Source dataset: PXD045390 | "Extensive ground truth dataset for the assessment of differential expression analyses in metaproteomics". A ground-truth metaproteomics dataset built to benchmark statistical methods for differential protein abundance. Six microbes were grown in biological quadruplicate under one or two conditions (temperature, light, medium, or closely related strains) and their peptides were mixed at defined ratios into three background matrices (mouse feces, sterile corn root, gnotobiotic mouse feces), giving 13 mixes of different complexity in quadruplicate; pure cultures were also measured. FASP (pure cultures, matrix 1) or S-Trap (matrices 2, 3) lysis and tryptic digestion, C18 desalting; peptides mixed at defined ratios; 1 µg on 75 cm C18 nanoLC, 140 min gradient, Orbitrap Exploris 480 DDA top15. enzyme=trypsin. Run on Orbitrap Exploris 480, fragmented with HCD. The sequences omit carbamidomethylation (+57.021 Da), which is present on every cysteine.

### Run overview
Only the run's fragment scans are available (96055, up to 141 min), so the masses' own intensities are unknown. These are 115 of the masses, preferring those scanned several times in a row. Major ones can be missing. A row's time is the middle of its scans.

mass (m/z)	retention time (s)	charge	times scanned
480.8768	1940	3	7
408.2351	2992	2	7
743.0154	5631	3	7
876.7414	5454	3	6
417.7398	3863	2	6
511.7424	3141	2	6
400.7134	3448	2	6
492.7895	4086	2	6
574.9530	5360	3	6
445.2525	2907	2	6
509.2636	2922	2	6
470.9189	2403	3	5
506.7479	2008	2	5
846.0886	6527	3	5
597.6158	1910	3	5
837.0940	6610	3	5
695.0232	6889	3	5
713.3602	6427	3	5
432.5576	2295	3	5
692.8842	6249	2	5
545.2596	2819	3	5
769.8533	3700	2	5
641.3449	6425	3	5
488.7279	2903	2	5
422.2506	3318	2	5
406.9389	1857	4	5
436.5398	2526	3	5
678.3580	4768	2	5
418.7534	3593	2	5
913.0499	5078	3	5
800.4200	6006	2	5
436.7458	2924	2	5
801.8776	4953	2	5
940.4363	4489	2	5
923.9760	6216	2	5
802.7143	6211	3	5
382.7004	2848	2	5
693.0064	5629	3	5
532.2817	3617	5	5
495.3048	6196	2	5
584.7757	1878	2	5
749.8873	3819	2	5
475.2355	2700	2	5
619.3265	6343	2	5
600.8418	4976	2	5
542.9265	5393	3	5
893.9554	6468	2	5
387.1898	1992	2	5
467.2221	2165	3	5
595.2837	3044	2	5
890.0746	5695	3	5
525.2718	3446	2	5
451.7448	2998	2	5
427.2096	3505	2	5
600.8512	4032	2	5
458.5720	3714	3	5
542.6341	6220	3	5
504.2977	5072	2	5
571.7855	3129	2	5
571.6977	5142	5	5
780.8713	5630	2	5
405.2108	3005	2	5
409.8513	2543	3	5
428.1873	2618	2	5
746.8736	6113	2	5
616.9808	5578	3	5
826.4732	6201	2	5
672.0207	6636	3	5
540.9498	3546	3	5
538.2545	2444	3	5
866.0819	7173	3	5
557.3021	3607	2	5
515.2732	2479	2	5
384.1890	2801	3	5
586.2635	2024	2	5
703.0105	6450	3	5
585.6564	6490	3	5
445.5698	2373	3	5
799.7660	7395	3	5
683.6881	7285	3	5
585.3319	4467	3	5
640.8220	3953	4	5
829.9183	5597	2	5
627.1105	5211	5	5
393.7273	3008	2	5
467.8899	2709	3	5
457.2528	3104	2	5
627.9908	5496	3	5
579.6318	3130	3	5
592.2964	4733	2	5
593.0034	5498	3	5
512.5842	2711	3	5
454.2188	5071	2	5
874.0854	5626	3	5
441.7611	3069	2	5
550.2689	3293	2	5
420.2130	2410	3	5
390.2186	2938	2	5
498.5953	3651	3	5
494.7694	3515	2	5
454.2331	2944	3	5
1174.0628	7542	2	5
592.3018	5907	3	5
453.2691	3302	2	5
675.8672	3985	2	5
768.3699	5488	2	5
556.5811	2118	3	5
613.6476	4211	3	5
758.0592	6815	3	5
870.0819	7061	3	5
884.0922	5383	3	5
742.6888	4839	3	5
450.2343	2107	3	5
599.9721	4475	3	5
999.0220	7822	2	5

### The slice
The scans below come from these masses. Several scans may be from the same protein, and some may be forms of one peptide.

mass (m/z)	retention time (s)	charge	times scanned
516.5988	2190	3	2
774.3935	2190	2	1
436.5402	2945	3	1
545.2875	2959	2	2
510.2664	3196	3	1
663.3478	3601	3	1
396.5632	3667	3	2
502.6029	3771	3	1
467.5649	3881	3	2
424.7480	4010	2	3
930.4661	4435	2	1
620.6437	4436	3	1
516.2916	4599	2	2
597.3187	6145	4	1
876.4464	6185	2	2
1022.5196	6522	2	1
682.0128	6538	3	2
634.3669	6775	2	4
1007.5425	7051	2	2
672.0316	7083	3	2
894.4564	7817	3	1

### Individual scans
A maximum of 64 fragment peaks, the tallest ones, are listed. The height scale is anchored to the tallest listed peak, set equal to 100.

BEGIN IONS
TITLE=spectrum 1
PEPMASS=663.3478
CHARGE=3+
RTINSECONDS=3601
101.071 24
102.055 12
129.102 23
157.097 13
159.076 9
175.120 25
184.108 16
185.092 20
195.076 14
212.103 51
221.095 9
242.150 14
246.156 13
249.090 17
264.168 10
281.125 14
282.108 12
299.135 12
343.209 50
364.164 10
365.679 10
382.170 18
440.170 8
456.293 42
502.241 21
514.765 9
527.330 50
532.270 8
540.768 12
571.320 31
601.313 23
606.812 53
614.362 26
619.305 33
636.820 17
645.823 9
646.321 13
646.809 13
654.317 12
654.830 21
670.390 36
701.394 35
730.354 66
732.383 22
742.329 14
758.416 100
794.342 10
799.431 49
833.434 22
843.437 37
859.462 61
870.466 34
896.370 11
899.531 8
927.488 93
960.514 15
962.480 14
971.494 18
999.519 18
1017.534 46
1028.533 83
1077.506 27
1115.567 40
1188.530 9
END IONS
Assigned peaks:
* 175.12 = y1
* 246.16 = y2
* 527.33 = y5
* 264.17 = y5 2+
* 614.36 = y6
* 701.39 = y7
* 758.42 = y8
* 859.46 = y9
* 960.51 = y10
* 1017.53 = y11
* 502.24 = b4
* 601.31 = b5
* 730.35 = b6
* 365.68 = b6 2+
* 843.44 = b7
* 971.49 = b8
* 514.77 = b9 2+
* 999.52 = y11-H2O
* 606.81 = b11-H2O 2+
* 157.10 = int. SP-CO
* 159.08 = int. GT
* 185.09 = int. SP
* 242.15 = int. LQ
* 101.07 = Q immonium
* 102.06 = E immonium
Candidate: KCNVVELQGTTGSSPAIAR (prob. 0.99)
Apparently also in the isolation window: NPSTGAEVDIPAR/2 at m/z 663.84, with b2 212.10, b3 299.14, y3 343.21, y4 456.29, y5 571.32, y6 670.39, y7 799.43, y8 870.47, y9 927.49, y10 1028.53, y11 1115.57

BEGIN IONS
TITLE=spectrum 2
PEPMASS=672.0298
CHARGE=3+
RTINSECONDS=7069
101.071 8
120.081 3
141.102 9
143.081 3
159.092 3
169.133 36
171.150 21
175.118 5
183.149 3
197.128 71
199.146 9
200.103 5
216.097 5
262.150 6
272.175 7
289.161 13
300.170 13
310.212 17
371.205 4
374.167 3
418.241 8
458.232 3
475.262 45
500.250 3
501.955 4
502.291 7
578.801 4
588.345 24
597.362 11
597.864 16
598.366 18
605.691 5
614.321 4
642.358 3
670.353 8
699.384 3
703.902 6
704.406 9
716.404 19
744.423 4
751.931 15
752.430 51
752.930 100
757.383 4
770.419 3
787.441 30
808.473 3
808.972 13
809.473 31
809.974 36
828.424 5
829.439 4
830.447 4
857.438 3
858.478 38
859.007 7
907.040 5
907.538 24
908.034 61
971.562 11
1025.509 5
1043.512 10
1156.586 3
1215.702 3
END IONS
Assigned peaks:
* 175.12 = y1
* 262.15 = y2
* 418.24 = y4
* 475.26 = y5
* 588.35 = y6
* 716.40 = y7
* 787.44 = y8
* 858.48 = y9
* 971.56 = y10
* 300.17 = b2
* 371.21 = b3
* 500.25 = b4
* 670.35 = b6
* 757.38 = b7
* 828.42 = b8
* 1043.51 = b10
* 1156.59 = b11
* 458.23 = y5-NH3
* 699.38 = y7-NH3
* 770.42 = y8-NH3
* 1025.51 = b10-H2O
* 272.18 = a2
* 642.36 = a6
* 374.17 = int. SASQ
* 101.07 = Q immonium
* 159.09 = W immonium
Candidate: LWAEGLSASQIAAQLGGVSR (prob. 0.99)

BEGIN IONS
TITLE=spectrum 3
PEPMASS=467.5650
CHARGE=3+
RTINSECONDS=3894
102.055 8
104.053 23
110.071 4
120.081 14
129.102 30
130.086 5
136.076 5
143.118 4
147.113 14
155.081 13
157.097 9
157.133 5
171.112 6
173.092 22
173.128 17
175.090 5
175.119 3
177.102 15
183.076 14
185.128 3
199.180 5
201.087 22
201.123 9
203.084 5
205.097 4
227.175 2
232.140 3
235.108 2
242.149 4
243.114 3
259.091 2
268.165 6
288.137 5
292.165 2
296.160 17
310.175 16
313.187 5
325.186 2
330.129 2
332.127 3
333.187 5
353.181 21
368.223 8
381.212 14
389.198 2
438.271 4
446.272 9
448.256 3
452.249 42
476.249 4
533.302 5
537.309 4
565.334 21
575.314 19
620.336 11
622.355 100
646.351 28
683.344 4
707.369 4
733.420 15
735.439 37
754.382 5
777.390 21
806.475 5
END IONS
Assigned peaks:
* 147.11 = y1
* 683.34 = y6
* 754.38 = y7
* 205.10 = b2
* 129.10 = y1-H2O
* 130.09 = y1-NH3
* 177.10 = a2
* 102.06 = E immonium
* 110.07 = H immonium
* 120.08 = F immonium
Candidate: GFEEALAGHDNLK (prob. 0.90)
Apparently also in the isolation window: GVMAELTGR/2 at m/z 467.24, with b2 157.10, y1 175.12, y2 232.14, b3 288.14, y3 333.19, y4 446.27, y5 575.31, y6 646.35, y7 777.39

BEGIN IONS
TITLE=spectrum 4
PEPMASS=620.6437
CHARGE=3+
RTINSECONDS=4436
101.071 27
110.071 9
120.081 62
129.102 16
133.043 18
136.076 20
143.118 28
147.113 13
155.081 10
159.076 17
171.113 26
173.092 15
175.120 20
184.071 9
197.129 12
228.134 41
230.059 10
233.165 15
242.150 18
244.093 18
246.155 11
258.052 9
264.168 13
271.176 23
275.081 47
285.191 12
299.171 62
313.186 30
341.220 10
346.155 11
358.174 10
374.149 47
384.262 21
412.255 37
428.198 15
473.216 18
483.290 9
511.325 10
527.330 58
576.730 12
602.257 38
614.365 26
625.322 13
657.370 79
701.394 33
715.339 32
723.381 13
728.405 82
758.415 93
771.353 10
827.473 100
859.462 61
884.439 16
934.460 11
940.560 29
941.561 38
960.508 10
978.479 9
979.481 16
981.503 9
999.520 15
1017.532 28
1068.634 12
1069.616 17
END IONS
Relative to scan 1, the neutral mass is about 128.11 Da lighter. Recurring here: that scan's y5, y5 2+, y6, y7, y8, y9, y10 and y11. Shifted by that mass: that scan's b7 to 715.34 (b6 here).
Assigned peaks:
* 175.12 = y1
* 246.16 = y2
* 527.33 = y5
* 264.17 = y5 2+
* 614.37 = y6
* 701.39 = y7
* 758.42 = y8
* 859.46 = y9
* 960.51 = y10
* 1017.53 = y11
* 275.08 = b2
* 374.15 = b3
* 473.22 = b4
* 602.26 = b5
* 715.34 = b6
* 299.17 = y6-NH3 2+
* 999.52 = y11-H2O
* 258.05 = b2-NH3
* 133.04 = a1
* 346.16 = a3
* 313.19 = int. NVV
* 101.07 = Q immonium
Candidate: CNVVELQGTTGSSPAIAR (prob. 0.90)
Apparently also in the isolation window: VAGAIVAPLGAGSR/2 at m/z 619.86, with b2 171.11, b3 228.13, b5 412.26, b6 511.33, y7 657.37, y8 728.41, y9 827.47, y10 940.56

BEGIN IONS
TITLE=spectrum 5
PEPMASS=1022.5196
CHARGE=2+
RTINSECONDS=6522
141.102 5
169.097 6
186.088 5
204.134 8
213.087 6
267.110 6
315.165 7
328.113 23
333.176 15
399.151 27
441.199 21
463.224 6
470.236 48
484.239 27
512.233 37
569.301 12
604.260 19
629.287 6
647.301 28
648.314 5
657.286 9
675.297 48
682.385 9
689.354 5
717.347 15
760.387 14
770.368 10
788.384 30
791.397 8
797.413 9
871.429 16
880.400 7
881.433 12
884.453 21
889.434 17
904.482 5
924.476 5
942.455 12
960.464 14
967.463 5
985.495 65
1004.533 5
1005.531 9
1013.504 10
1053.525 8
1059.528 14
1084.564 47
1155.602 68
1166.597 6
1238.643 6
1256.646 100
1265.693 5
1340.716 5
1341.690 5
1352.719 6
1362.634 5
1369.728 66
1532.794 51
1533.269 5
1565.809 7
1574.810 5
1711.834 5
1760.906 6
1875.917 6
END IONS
Assigned peaks:
* 204.13 = y2
* 333.18 = y3
* 470.24 = y4
* 569.30 = y5
* 682.39 = y6
* 797.41 = y7
* 884.45 = y8
* 985.50 = y9
* 1084.56 = y10
* 1155.60 = y11
* 1256.65 = y12
* 1369.73 = y13
* 1532.79 = y14
* 1760.91 = y16
* 1875.92 = y17
* 169.10 = b2
* 399.15 = b4
* 512.23 = b5
* 675.30 = b6
* 788.38 = b7
* 889.43 = b8
* 960.46 = b9
* 1059.53 = b10
* 1362.63 = b13
* 1574.81 = b15
* 1711.83 = b16
* 315.17 = y3-H2O
* 484.24 = y9-H2O 2+
* 1238.64 = y12-H2O
* 1352.72 = y13-NH3
* 657.29 = b6-H2O
* 770.37 = b7-H2O
* 871.43 = b8-H2O
* 942.46 = b9-H2O
* 141.10 = a2
* 647.30 = a6
* 760.39 = a7
* 1013.50 = p-H2O 2+
* 213.09 = int. PD
* 267.11 = int. HE
* 328.11 = int. PDD
* 441.20 = int. PDDL
* 604.26 = int. PDDLY
* 717.35 = int. PDDLYL
Candidate: APDDLYLTAVTSDLVHEGK (prob. 0.99)

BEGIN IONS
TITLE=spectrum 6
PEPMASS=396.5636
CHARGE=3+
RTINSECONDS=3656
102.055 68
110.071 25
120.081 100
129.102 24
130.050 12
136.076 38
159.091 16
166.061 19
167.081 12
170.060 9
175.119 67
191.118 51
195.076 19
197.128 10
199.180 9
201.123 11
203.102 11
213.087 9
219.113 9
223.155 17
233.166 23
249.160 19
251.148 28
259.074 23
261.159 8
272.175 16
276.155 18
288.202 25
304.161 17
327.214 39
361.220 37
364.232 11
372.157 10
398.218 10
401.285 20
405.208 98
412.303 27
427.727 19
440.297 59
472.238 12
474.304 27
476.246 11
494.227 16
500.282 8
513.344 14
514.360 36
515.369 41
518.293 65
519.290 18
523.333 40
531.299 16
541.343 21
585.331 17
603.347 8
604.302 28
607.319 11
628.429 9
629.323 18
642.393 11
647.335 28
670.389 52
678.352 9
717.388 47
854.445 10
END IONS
Assigned peaks:
* 175.12 = y1
* 304.16 = y2
* 405.21 = y3
* 518.29 = y4
* 647.34 = y5
* 327.21 = b3
* 440.30 = b4
* 541.34 = b5
* 670.39 = b6
* 500.28 = y4-H2O
* 629.32 = y5-H2O
* 523.33 = b5-H2O
* 412.30 = a4
* 642.39 = a6
* 102.06 = E immonium
Candidate: RLGLTELTER (prob. 0.99)
Apparently also in the isolation window: AFIHIQDSVR/3 at m/z 395.88, with b2 219.11, y3 361.22, y4 476.25, y5 604.30, y6 717.39, y7 854.45

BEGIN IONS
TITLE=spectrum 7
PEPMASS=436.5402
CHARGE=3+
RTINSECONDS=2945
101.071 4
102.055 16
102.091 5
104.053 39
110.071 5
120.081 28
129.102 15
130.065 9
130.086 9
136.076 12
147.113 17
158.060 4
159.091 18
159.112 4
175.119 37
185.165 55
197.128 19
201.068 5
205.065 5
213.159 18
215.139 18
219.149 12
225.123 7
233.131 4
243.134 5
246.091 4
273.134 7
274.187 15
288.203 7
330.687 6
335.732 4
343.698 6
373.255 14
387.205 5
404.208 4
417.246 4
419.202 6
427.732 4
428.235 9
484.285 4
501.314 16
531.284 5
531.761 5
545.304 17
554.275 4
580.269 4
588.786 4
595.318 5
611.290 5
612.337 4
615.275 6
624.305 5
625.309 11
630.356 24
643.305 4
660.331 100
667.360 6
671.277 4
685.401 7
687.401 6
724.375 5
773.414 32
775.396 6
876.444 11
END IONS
Assigned peaks:
* 147.11 = y1
* 330.69 = y5 2+
* 775.40 = y6
* 876.44 = y7
* 531.76 = y8 2+
* 588.79 = y9 2+
* 246.09 = b2
* 129.10 = y1-H2O
* 130.09 = y1-NH3
* 580.27 = y9-NH3 2+
* 102.06 = E immonium
* 104.05 = M immonium
* 159.09 = W immonium
Candidate: MNWTDERVEK (prob. 0.99)

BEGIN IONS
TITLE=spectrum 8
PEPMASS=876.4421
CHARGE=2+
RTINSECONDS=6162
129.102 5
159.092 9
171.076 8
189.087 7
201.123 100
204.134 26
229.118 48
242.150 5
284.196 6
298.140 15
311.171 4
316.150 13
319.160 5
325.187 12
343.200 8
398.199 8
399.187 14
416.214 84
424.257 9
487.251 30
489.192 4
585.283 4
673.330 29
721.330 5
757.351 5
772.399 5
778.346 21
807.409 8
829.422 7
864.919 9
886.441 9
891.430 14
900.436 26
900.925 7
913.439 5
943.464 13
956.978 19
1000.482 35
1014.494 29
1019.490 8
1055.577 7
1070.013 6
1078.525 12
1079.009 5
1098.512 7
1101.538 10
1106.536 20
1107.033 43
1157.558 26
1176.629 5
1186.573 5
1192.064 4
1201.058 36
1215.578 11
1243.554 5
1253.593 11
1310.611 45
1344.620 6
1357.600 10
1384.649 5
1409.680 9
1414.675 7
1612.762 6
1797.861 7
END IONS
Assigned peaks:
* 721.33 = y6
* 778.35 = y7
* 891.43 = y8
* 1019.49 = y9
* 1253.59 = y11
* 1310.61 = y12
* 1409.68 = y13
* 242.15 = b3
* 343.20 = b4
* 325.19 = b4-H2O
* 424.26 = b5-H2O
* 159.09 = W immonium
Candidate: AGLTVGFSQIGSESGWR (prob. 0.99)

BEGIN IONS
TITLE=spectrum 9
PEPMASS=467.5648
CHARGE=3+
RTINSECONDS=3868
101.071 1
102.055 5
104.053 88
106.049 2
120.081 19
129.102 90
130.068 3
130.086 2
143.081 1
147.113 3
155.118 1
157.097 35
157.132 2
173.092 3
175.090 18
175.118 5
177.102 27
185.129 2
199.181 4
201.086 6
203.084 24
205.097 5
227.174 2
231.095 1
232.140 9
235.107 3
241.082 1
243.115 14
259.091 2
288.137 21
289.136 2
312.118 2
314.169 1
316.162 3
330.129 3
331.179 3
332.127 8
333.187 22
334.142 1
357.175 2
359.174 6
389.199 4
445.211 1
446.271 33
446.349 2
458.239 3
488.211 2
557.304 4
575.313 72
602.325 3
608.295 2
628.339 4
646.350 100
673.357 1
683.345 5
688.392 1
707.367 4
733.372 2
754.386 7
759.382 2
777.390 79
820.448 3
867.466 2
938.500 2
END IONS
Same precursor as scan 3 and at about the same time. The peaks in common include that scan's b2, y1, y6 and y7.
Assigned peaks:
* 147.11 = y1
* 683.35 = y6
* 754.39 = y7
* 867.47 = y8
* 938.50 = y9
* 205.10 = b2
* 334.14 = b3
* 129.10 = y1-H2O
* 130.09 = y1-NH3
* 177.10 = a2
* 102.06 = E immonium
* 120.08 = F immonium
Candidate: GFEEALAGHDNLK (prob. 0.90)
Apparently also in the isolation window: GVMAELTGR/2 at m/z 467.24, with b2 157.10, y1 175.12, y2 232.14, b3 288.14, y3 333.19, b4 359.17, y4 446.27, y5 575.31, y6 646.35, y7 777.39

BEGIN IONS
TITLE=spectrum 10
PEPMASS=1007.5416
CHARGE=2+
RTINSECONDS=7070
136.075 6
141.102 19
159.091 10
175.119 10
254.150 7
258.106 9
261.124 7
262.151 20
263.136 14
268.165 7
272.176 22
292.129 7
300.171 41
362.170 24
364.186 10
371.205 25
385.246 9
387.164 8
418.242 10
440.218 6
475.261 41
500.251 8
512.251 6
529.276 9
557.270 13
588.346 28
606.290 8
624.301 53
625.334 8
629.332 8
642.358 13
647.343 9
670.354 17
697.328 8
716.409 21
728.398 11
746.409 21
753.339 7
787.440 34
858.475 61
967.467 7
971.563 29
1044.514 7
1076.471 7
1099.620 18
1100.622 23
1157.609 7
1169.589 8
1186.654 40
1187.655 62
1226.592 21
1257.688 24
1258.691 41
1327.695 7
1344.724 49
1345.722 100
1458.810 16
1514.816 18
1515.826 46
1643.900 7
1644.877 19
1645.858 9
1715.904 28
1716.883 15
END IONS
Same neutral mass as scan 2, in a different charge state and at about the same time. The peaks in common include scan 2's y2, y4, y5, y6, y7, y8, y9 and y10.
Assigned peaks:
* 175.12 = y1
* 262.15 = y2
* 418.24 = y4
* 475.26 = y5
* 588.35 = y6
* 716.41 = y7
* 787.44 = y8
* 858.48 = y9
* 971.56 = y10
* 1099.62 = y11
* 1186.65 = y12
* 1257.69 = y13
* 1344.72 = y14
* 1514.82 = y16
* 300.17 = b2
* 371.21 = b3
* 500.25 = b4
* 557.27 = b5
* 670.35 = b6
* 1327.70 = y14-NH3
* 272.18 = a2
* 529.28 = a5
* 642.36 = a6
* 387.16 = int. WAE
* 159.09 = W immonium
* 1100.62 = y11 isotope
Candidate: LWAEGLSASQIAAQLGGVSR (prob. 0.99)

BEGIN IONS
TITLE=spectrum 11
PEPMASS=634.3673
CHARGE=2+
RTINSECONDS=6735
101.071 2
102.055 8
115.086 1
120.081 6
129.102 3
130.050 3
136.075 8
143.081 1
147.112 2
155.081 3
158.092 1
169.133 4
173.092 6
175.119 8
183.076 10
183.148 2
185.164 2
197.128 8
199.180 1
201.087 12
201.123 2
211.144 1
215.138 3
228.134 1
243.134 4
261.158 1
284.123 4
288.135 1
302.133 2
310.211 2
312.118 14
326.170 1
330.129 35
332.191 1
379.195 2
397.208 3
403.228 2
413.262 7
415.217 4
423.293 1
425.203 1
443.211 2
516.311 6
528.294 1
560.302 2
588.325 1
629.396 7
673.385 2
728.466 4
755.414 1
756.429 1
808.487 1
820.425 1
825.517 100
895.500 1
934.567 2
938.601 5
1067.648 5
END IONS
Assigned peaks:
* 175.12 = y1
* 403.23 = y3
* 516.31 = y4
* 629.40 = y5
* 728.47 = y6
* 825.52 = y7
* 413.26 = y7 2+
* 938.60 = y8
* 1067.65 = y9
* 201.09 = b2
* 330.13 = b3
* 443.21 = b4
* 158.09 = y1-NH3
* 808.49 = y7-NH3
* 183.08 = b2-H2O
* 312.12 = b3-H2O
* 425.20 = b4-H2O
* 102.06 = a1
* 173.09 = a2
* 302.13 = a3
* 415.22 = a4
* 169.13 = int. PV-CO
* 183.15 = int. IP-CO
* 197.13 = int. PV
* 211.14 = int. IP
* 215.14 = int. EI-CO
* 243.13 = int. EI
* 310.21 = int. IPV
* 423.29 = int. IPVI
Candidate: EAEIPVILLDR (prob. 0.99)

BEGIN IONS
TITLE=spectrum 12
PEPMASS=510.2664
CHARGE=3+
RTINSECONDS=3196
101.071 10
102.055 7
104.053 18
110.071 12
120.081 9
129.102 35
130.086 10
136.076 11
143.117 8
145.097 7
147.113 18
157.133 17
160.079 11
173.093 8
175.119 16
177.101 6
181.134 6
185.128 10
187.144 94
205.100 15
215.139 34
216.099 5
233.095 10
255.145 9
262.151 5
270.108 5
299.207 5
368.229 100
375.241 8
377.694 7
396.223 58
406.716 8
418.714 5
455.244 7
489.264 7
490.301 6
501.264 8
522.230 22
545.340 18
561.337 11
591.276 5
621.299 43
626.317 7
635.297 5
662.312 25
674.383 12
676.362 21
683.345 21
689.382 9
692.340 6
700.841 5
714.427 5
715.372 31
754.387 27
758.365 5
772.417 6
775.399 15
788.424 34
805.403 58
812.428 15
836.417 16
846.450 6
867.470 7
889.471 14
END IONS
Against scan 3, the neutral mass is about 128.10 Da heavier. The peaks in common include scan 3's y1, y6 and y7.
Assigned peaks:
* 147.11 = y1
* 489.26 = y4
* 626.32 = y5
* 683.35 = y6
* 754.39 = y7
* 377.69 = y7 2+
* 867.47 = y8
* 700.84 = y13 2+
* 591.28 = b5
* 662.31 = b6
* 775.40 = b7
* 635.30 = b12 2+
* 129.10 = y1-H2O
* 130.09 = y1-NH3
* 692.34 = y13-NH3 2+
* 758.37 = b7-NH3
* 102.06 = E immonium
* 110.07 = H immonium
* 120.08 = F immonium
Candidate: KGFEEALAGHDNLK (prob. 0.99)
Apparently also in the isolation window: RSYDVPPPGGESLR/3 at m/z 510.59, with y1 175.12, b4 522.23, b5 621.30, y7 715.37, y8 812.43

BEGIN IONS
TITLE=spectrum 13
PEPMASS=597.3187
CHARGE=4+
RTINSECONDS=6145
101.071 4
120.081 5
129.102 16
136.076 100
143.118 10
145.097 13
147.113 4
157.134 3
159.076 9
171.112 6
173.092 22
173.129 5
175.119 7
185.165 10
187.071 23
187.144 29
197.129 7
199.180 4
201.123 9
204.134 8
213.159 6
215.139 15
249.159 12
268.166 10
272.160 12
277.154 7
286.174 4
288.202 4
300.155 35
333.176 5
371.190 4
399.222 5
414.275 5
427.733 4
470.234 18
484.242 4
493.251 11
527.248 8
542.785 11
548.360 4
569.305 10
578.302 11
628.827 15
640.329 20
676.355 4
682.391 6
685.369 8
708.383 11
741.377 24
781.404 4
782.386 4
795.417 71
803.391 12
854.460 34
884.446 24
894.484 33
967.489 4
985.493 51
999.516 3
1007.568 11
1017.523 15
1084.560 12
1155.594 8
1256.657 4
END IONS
Relative to scan 5, the neutral mass is about 342.22 Da heavier. The peaks in common include that scan's y4, y5, y6, y8, y9, y10, y11 and y12. Moved by the same mass: that scan's b4 to 741.38 (b7 here), b5 to 854.46 (b8 here), b6 to 1017.52 (b9 here).
Assigned peaks:
* 147.11 = y1
* 204.13 = y2
* 333.18 = y3
* 470.23 = y4
* 569.31 = y5
* 682.39 = y6
* 884.45 = y8
* 985.49 = y9
* 493.25 = y9 2+
* 1084.56 = y10
* 542.79 = y10 2+
* 1155.59 = y11
* 578.30 = y11 2+
* 1256.66 = y12
* 628.83 = y12 2+
* 685.37 = y13 2+
* 215.14 = b2
* 414.28 = b4
* 741.38 = b7
* 371.19 = b7 2+
* 854.46 = b8
* 427.73 = b8 2+
* 1017.52 = b9
* 795.42 = b15 2+
* 129.10 = y1-H2O
* 967.49 = y9-H2O
* 484.24 = y9-H2O 2+
* 197.13 = b2-H2O
* 999.52 = b9-H2O
* 187.14 = a2
* 143.12 = int. AV-CO
* 145.10 = int. TA-CO
* 171.11 = int. AV
* 173.09 = int. TA
* 173.13 = int. VT-CO
* 185.17 = int. LV-CO
* 201.12 = int. VT
* 213.16 = int. LV
* 249.16 = int. LY-CO
* 268.17 = int. LTA-H2O
* 272.16 = int. TAV
* 277.15 = int. LY
* 286.17 = int. LTA
* 136.08 = Y immonium
Candidate: TIKAPDDLYLTAVTSDLVHEGK (prob. 0.98)
Apparently also in the isolation window: GELVSCFLLR/2 at m/z 597.32, with y1 175.12, b2 187.07, y2 288.20, b3 300.16, b4 399.22, y5 708.38, y7 894.48, y8 1007.57

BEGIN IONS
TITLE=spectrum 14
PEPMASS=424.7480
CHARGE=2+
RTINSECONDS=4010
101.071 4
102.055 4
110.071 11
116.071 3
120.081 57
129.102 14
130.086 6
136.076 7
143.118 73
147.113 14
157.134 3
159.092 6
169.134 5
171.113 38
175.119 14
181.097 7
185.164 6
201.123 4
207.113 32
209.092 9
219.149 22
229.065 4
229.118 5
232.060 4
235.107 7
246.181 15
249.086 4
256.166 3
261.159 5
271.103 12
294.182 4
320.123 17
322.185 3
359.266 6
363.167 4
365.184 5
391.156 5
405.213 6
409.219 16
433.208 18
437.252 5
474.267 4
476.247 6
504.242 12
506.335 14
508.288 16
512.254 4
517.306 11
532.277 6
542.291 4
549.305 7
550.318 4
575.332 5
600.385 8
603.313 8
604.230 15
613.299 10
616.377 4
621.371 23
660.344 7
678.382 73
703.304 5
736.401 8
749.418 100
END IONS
Assigned peaks:
* 147.11 = y1
* 246.18 = y2
* 359.27 = y3
* 506.34 = y4
* 678.38 = y6
* 749.42 = y7
* 171.11 = b2
* 603.31 = b6
* 129.10 = y1-H2O
* 130.09 = y1-NH3
* 143.12 = a2
* 261.16 = int. FL
* 320.12 = int. GDF
* 433.21 = int. GDFL
* 120.08 = F immonium
Candidate: VAGDFLVK (prob. 0.99)

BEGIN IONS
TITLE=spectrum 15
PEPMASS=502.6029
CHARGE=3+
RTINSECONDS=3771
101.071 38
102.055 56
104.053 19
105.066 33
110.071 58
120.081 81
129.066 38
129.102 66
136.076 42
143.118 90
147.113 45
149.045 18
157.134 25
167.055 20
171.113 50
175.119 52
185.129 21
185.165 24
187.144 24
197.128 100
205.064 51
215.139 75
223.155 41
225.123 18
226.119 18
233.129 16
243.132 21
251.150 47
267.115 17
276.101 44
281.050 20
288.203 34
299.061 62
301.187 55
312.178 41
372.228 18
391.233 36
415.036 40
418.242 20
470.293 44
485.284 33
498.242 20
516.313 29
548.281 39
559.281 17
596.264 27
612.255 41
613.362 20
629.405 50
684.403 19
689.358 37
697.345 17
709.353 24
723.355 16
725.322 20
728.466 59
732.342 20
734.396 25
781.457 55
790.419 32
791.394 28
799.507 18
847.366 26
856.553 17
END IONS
Assigned peaks:
* 147.11 = y1
* 301.19 = y3
* 372.23 = y4
* 684.40 = y8
* 781.46 = y9
* 391.23 = y9 2+
* 612.26 = b5
* 129.10 = y1-H2O
* 559.28 = b11-NH3 2+
* 101.07 = Q immonium
* 110.07 = H immonium
Candidate: SCQVHIPGAALAPGK (prob. 0.90)
Apparently also in the isolation window: HLPAEIDSFADHR/3 at m/z 503.25, with y1 175.12, b2 251.15, y2 312.18, y4 498.24, b5 548.28, y6 732.34, y7 847.37

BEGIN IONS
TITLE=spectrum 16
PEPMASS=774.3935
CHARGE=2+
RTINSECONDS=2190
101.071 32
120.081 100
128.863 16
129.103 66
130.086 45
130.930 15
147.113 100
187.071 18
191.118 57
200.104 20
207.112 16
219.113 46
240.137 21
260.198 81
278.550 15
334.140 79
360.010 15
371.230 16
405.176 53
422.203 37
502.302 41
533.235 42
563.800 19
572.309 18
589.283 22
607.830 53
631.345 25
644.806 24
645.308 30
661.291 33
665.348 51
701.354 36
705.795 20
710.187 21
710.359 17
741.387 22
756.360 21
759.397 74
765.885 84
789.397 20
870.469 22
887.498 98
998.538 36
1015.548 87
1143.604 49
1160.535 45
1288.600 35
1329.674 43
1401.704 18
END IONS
Assigned peaks:
* 147.11 = y1
* 260.20 = y2
* 502.30 = y4
* 631.35 = y5
* 759.40 = y6
* 887.50 = y7
* 1015.55 = y8
* 1143.60 = y9
* 572.31 = y9 2+
* 607.83 = y10 2+
* 1329.67 = y11
* 665.35 = y11 2+
* 219.11 = b2
* 334.14 = b3
* 405.18 = b4
* 533.24 = b5
* 661.29 = b6
* 789.40 = b7
* 1160.54 = b10
* 1288.60 = b11
* 644.81 = b11 2+
* 701.35 = b12 2+
* 129.10 = y1-H2O
* 130.09 = y1-NH3
* 371.23 = y3-NH3
* 741.39 = y6-H2O
* 870.47 = y7-NH3
* 998.54 = y8-NH3
* 563.80 = y9-NH3 2+
* 191.12 = a2
* 765.89 = p-NH3 2+
* 187.07 = int. AD
* 200.10 = int. AQ
* 101.07 = Q immonium
* 120.08 = F immonium
* 645.31 = b11 2+ isotope
Candidate: FADAQQKQENQIK (prob. 0.99)

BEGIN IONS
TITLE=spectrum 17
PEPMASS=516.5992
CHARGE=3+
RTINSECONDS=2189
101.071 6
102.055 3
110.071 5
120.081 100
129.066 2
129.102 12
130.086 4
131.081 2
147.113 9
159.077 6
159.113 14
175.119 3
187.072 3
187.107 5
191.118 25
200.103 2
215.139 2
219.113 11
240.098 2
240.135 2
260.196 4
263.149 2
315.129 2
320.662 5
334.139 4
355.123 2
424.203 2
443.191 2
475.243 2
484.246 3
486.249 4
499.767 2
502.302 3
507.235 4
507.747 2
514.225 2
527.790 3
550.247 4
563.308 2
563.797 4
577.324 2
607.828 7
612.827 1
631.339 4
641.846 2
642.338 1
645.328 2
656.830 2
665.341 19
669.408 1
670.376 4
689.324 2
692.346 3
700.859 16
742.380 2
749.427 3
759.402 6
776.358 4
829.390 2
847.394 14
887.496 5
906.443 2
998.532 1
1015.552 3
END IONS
Same neutral mass as scan 16, in a different charge state and at about the same time. The peaks in common include that scan's y2, y4, y5, y6, y7, y8, y10 2+ and y11 2+.
Assigned peaks:
* 147.11 = y1
* 260.20 = y2
* 502.30 = y4
* 631.34 = y5
* 759.40 = y6
* 887.50 = y7
* 1015.55 = y8
* 607.83 = y10 2+
* 665.34 = y11 2+
* 700.86 = y12 2+
* 219.11 = b2
* 334.14 = b3
* 129.10 = y1-H2O
* 130.09 = y1-NH3
* 998.53 = y8-NH3
* 499.77 = y8-NH3 2+
* 563.31 = y9-H2O 2+
* 563.80 = y9-NH3 2+
* 656.83 = y11-NH3 2+
* 191.12 = a2
* 159.08 = int. AD-CO
* 187.07 = int. AD
* 200.10 = int. AQ
* 315.13 = int. DAQ
* 443.19 = int. DAQQ
* 101.07 = Q immonium
* 102.06 = E immonium
* 120.08 = F immonium
Candidate: FADAQQKQENQIK (prob. 0.99)

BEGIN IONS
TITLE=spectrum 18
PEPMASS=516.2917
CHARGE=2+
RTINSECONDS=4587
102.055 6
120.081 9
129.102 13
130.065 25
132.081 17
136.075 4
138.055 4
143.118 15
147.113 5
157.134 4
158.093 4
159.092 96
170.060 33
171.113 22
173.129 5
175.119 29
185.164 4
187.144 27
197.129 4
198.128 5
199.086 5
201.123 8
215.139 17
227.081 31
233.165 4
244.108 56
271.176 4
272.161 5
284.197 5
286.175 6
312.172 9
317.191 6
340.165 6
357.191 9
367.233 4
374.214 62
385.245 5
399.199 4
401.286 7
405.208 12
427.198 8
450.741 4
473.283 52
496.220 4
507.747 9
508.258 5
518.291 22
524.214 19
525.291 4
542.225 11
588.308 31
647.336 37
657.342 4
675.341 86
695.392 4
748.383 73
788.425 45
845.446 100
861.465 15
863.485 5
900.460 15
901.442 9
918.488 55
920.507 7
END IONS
Compared with scan 6, the neutral mass is about 156.10 Da lighter. Recurring here: scan 6's y1, y3, y4 and y5. Shifted by that mass: that scan's b3 to 171.11 (b2 here), b4 to 284.20 (b3 here), b5 to 385.25 (b4 here).
Assigned peaks:
* 175.12 = y1
* 405.21 = y3
* 518.29 = y4
* 647.34 = y5
* 748.38 = y6
* 861.47 = y7
* 918.49 = y8
* 171.11 = b2
* 284.20 = b3
* 385.25 = b4
* 158.09 = y1-NH3
* 450.74 = y8-H2O 2+
* 367.23 = b4-H2O
* 143.12 = a2
* 272.16 = int. GLT
* 102.06 = E immonium
Candidate: LGLTELTER (prob. 0.99)
Apparently also in the isolation window: WGLSDVGAAR/2 at m/z 516.27, with b2 244.11, y3 317.19, b3 357.19, y4 374.21, y5 473.28, y6 588.31, y7 675.34, y8 788.43, y9 845.45

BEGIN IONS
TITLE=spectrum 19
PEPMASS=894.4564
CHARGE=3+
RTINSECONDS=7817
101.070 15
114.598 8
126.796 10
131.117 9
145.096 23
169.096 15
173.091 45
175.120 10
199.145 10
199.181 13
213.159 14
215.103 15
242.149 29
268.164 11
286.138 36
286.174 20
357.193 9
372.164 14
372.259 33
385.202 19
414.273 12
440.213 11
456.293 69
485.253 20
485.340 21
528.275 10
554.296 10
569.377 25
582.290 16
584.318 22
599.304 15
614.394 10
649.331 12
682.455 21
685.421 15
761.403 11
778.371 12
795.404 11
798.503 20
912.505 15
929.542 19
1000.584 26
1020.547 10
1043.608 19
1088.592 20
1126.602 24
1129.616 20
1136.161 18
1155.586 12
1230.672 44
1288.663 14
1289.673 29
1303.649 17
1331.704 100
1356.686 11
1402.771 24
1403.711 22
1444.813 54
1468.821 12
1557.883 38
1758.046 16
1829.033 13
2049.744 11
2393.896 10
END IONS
Assigned peaks: nothing assigned
Candidate: no peptide assigned

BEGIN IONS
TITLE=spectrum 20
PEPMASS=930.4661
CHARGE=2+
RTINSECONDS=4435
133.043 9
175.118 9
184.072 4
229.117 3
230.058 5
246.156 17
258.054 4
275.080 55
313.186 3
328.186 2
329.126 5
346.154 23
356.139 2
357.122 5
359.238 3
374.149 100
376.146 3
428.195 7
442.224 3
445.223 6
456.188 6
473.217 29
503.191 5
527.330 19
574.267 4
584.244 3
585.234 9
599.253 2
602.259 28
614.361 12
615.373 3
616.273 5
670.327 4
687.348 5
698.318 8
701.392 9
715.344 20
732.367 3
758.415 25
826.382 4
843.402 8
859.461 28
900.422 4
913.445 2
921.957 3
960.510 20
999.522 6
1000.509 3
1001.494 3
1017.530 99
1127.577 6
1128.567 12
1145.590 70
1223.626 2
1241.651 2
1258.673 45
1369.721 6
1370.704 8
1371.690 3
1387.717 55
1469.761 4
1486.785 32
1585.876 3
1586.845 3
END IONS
The same neutral mass as scan 4, at another charge and at about the same time. The peaks in common include scan 4's y2, y5, y6, y7, y8, y9, y10 and y11.
Assigned peaks:
* 175.12 = y1
* 246.16 = y2
* 359.24 = y3
* 527.33 = y5
* 614.36 = y6
* 701.39 = y7
* 758.42 = y8
* 859.46 = y9
* 960.51 = y10
* 1017.53 = y11
* 1145.59 = y12
* 1258.67 = y13
* 1387.72 = y14
* 1486.79 = y15
* 275.08 = b2
* 374.15 = b3
* 473.22 = b4
* 602.26 = b5
* 715.34 = b6
* 843.40 = b7
* 900.42 = b8
* 999.52 = y11-H2O
* 1000.51 = y11-NH3
* 1127.58 = y12-H2O
* 1128.57 = y12-NH3
* 1241.65 = y13-NH3
* 1469.76 = y15-NH3
* 258.05 = b2-NH3
* 356.14 = b3-H2O
* 357.12 = b3-NH3
* 456.19 = b4-NH3
* 584.24 = b5-H2O
* 585.23 = b5-NH3
* 698.32 = b6-NH3
* 826.38 = b7-NH3
* 133.04 = a1
* 346.15 = a3
* 445.22 = a4
* 574.27 = a5
* 687.35 = a6
* 921.96 = p-NH3 2+
* 229.12 = int. VE
* 313.19 = int. NVV
* 328.19 = int. VVE
Candidate: CNVVELQGTTGSSPAIAR (prob. 0.99)

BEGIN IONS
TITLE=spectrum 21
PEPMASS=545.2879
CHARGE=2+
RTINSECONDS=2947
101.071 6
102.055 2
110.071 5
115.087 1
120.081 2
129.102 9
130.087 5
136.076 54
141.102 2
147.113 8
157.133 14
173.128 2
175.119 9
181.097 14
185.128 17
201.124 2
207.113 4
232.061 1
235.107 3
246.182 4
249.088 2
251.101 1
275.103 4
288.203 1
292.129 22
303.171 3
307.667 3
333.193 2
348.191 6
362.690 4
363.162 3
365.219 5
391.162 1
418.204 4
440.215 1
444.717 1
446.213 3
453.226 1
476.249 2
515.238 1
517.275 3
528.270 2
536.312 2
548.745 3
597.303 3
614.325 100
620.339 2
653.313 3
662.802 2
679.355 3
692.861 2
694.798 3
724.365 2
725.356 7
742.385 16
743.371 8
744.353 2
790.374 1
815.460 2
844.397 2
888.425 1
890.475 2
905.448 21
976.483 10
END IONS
Assigned peaks:
* 175.12 = y1
* 418.20 = y3
* 517.28 = y4
* 614.33 = y5
* 307.67 = y5 2+
* 742.39 = y6
* 905.45 = y7
* 453.23 = y7 2+
* 976.48 = y8
* 185.13 = b2
* 348.19 = b3
* 476.25 = b4
* 597.30 = y5-NH3
* 725.36 = y6-NH3
* 362.69 = y6-H2O 2+
* 888.43 = y7-NH3
* 444.72 = y7-NH3 2+
* 157.13 = a2
* 207.11 = int. AY-CO
* 235.11 = int. AY
* 292.13 = int. YQ
* 440.22 = int. PVNE
* 101.07 = Q immonium
* 102.06 = E immonium
* 136.08 = Y immonium
Candidate: LAYQPVNER (prob. 0.99)
Apparently also in the isolation window: M(+15.99)RPNIDTHDYEVK/3 at m/z 545.26, with y1 147.11, y2 246.18, b4 515.24, y5 653.31, y6 790.37, b7 844.40

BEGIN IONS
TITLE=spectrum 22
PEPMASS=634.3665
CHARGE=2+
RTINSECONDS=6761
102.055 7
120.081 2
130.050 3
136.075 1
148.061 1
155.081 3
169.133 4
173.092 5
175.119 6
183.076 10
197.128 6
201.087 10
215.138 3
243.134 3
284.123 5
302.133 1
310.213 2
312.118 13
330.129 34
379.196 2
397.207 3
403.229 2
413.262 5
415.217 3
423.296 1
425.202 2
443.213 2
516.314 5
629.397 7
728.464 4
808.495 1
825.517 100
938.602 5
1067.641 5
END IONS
Same precursor as scan 11 and at about the same time. The peaks in common include scan 11's y3, y4, y5, y6, y7, y7 2+, y8 and y9.
Assigned peaks:
* 175.12 = y1
* 403.23 = y3
* 516.31 = y4
* 629.40 = y5
* 728.46 = y6
* 825.52 = y7
* 413.26 = y7 2+
* 938.60 = y8
* 1067.64 = y9
* 201.09 = b2
* 330.13 = b3
* 443.21 = b4
* 808.50 = y7-NH3
* 183.08 = b2-H2O
* 312.12 = b3-H2O
* 425.20 = b4-H2O
* 102.06 = a1
* 173.09 = a2
* 302.13 = a3
* 415.22 = a4
* 169.13 = int. PV-CO
* 197.13 = int. PV
* 215.14 = int. EI-CO
* 243.13 = int. EI
* 310.21 = int. IPV
* 423.30 = int. IPVI
Candidate: EAEIPVILLDR (prob. 0.99)

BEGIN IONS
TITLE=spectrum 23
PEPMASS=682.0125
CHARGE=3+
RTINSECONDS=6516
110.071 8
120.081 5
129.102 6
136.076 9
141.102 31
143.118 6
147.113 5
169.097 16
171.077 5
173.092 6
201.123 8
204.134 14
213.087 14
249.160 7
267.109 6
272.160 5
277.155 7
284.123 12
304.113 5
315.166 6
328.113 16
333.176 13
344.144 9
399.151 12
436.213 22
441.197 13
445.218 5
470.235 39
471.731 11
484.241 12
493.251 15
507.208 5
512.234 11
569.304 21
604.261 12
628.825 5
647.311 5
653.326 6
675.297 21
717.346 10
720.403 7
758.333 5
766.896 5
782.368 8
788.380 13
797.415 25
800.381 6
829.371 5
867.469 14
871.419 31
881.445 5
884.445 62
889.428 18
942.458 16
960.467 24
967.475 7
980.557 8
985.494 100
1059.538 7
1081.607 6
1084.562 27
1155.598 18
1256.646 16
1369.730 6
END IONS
The same neutral mass as scan 5, at another charge and at about the same time. Recurring here: scan 5's y5, y7, y8, y9, y10, y11, y12 and y13.
Assigned peaks:
* 147.11 = y1
* 204.13 = y2
* 333.18 = y3
* 470.24 = y4
* 569.30 = y5
* 797.42 = y7
* 884.45 = y8
* 985.49 = y9
* 493.25 = y9 2+
* 1084.56 = y10
* 1155.60 = y11
* 1256.65 = y12
* 628.83 = y12 2+
* 1369.73 = y13
* 766.90 = y14 2+
* 169.10 = b2
* 284.12 = b3
* 399.15 = b4
* 512.23 = b5
* 675.30 = b6
* 788.38 = b7
* 889.43 = b8
* 960.47 = b9
* 1059.54 = b10
* 129.10 = y1-H2O
* 315.17 = y3-H2O
* 967.48 = y9-H2O
* 484.24 = y9-H2O 2+
* 871.42 = b8-H2O
* 942.46 = b9-H2O
* 141.10 = a2
* 173.09 = int. TA
* 201.12 = int. VT
* 249.16 = int. LY-CO
* 267.11 = int. HE
* 272.16 = int. TAV
* 277.16 = int. LY
* 304.11 = int. TSD
* 328.11 = int. PDD
* 344.14 = int. DDL
* 441.20 = int. PDDL
* 507.21 = int. DDLY
* 604.26 = int. PDDLY
* 717.35 = int. PDDLYL
* 110.07 = H immonium
* 136.08 = Y immonium
Candidate: APDDLYLTAVTSDLVHEGK (prob. 0.95)
Apparently also in the isolation window: DPATLFAVQQFK/2 at m/z 682.87, with b2 213.09, y6 720.40, y7 867.47, y8 980.56, y9 1081.61

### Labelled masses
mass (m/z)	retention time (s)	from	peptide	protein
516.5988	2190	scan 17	FADAQQKQENQIK	Periplasmic-binding protein component of ABC transporter (Q1MGQ3)
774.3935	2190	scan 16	FADAQQKQENQIK	Periplasmic-binding protein component of ABC transporter (Q1MGQ3)
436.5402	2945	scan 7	MNWTDERVEK	GcrA cell cycle regulator (Q1MLW1)
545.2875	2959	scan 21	LAYQPVNER	GcrA cell cycle regulator (Q1MLW1)
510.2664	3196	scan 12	KGFEEALAGHDNLK	Periplasmic-binding protein component of ABC transporter (Q1MGQ3)
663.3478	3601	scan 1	KCNVVELQGTTGSSPAIAR	Periplasmic-binding protein component of ABC transporter (Q1MGQ3)
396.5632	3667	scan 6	RLGLTELTER	GcrA cell cycle regulator (Q1MLW1)
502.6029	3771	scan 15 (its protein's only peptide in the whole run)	SCQVHIPGAALAPGK	modC (rests on one peptide)
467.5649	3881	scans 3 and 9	GFEEALAGHDNLK	Periplasmic-binding protein component of ABC transporter (Q1MGQ3)
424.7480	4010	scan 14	VAGDFLVK	Periplasmic-binding protein component of ABC transporter (Q1MGQ3)
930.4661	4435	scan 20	CNVVELQGTTGSSPAIAR	Periplasmic-binding protein component of ABC transporter (Q1MGQ3)
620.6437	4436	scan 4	CNVVELQGTTGSSPAIAR	Periplasmic-binding protein component of ABC transporter (Q1MGQ3)
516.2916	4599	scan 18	LGLTELTER	GcrA cell cycle regulator (Q1MLW1)
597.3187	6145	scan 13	TIKAPDDLYLTAVTSDLVHEGK	Periplasmic-binding protein component of ABC transporter (Q1MGQ3)
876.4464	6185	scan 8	AGLTVGFSQIGSESGWR	Periplasmic-binding protein component of ABC transporter (Q1MGQ3)
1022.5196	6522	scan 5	APDDLYLTAVTSDLVHEGK	Periplasmic-binding protein component of ABC transporter (Q1MGQ3)
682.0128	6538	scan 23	APDDLYLTAVTSDLVHEGK	Periplasmic-binding protein component of ABC transporter (Q1MGQ3)
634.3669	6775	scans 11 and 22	EAEIPVILLDR	Periplasmic-binding protein component of ABC transporter (Q1MGQ3)
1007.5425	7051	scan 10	LWAEGLSASQIAAQLGGVSR	GcrA cell cycle regulator (Q1MLW1)
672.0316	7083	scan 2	LWAEGLSASQIAAQLGGVSR	GcrA cell cycle regulator (Q1MLW1)
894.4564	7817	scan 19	no label	-

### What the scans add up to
- Scans 1, 3, 4, 5, 8, 9, 11, 12, 13, 14, 16, 17, 20, 22 and 23: 10 peptides of Periplasmic-binding protein component of ABC transporter (RL2376, Q1MGQ3, Rhizobium johnstonii). These scans cover residues 24-40, 60-72, 104-144, 150-168 and 170-183 of its 320 residues.
- Scans 2, 6, 7, 10, 18 and 21: 5 peptides of GcrA cell cycle regulator (RL0548, Q1MLW1, Rhizobium johnstonii). These scans cover residues 1-10, 14-33, 118-127 and 161-169 of its 177 residues.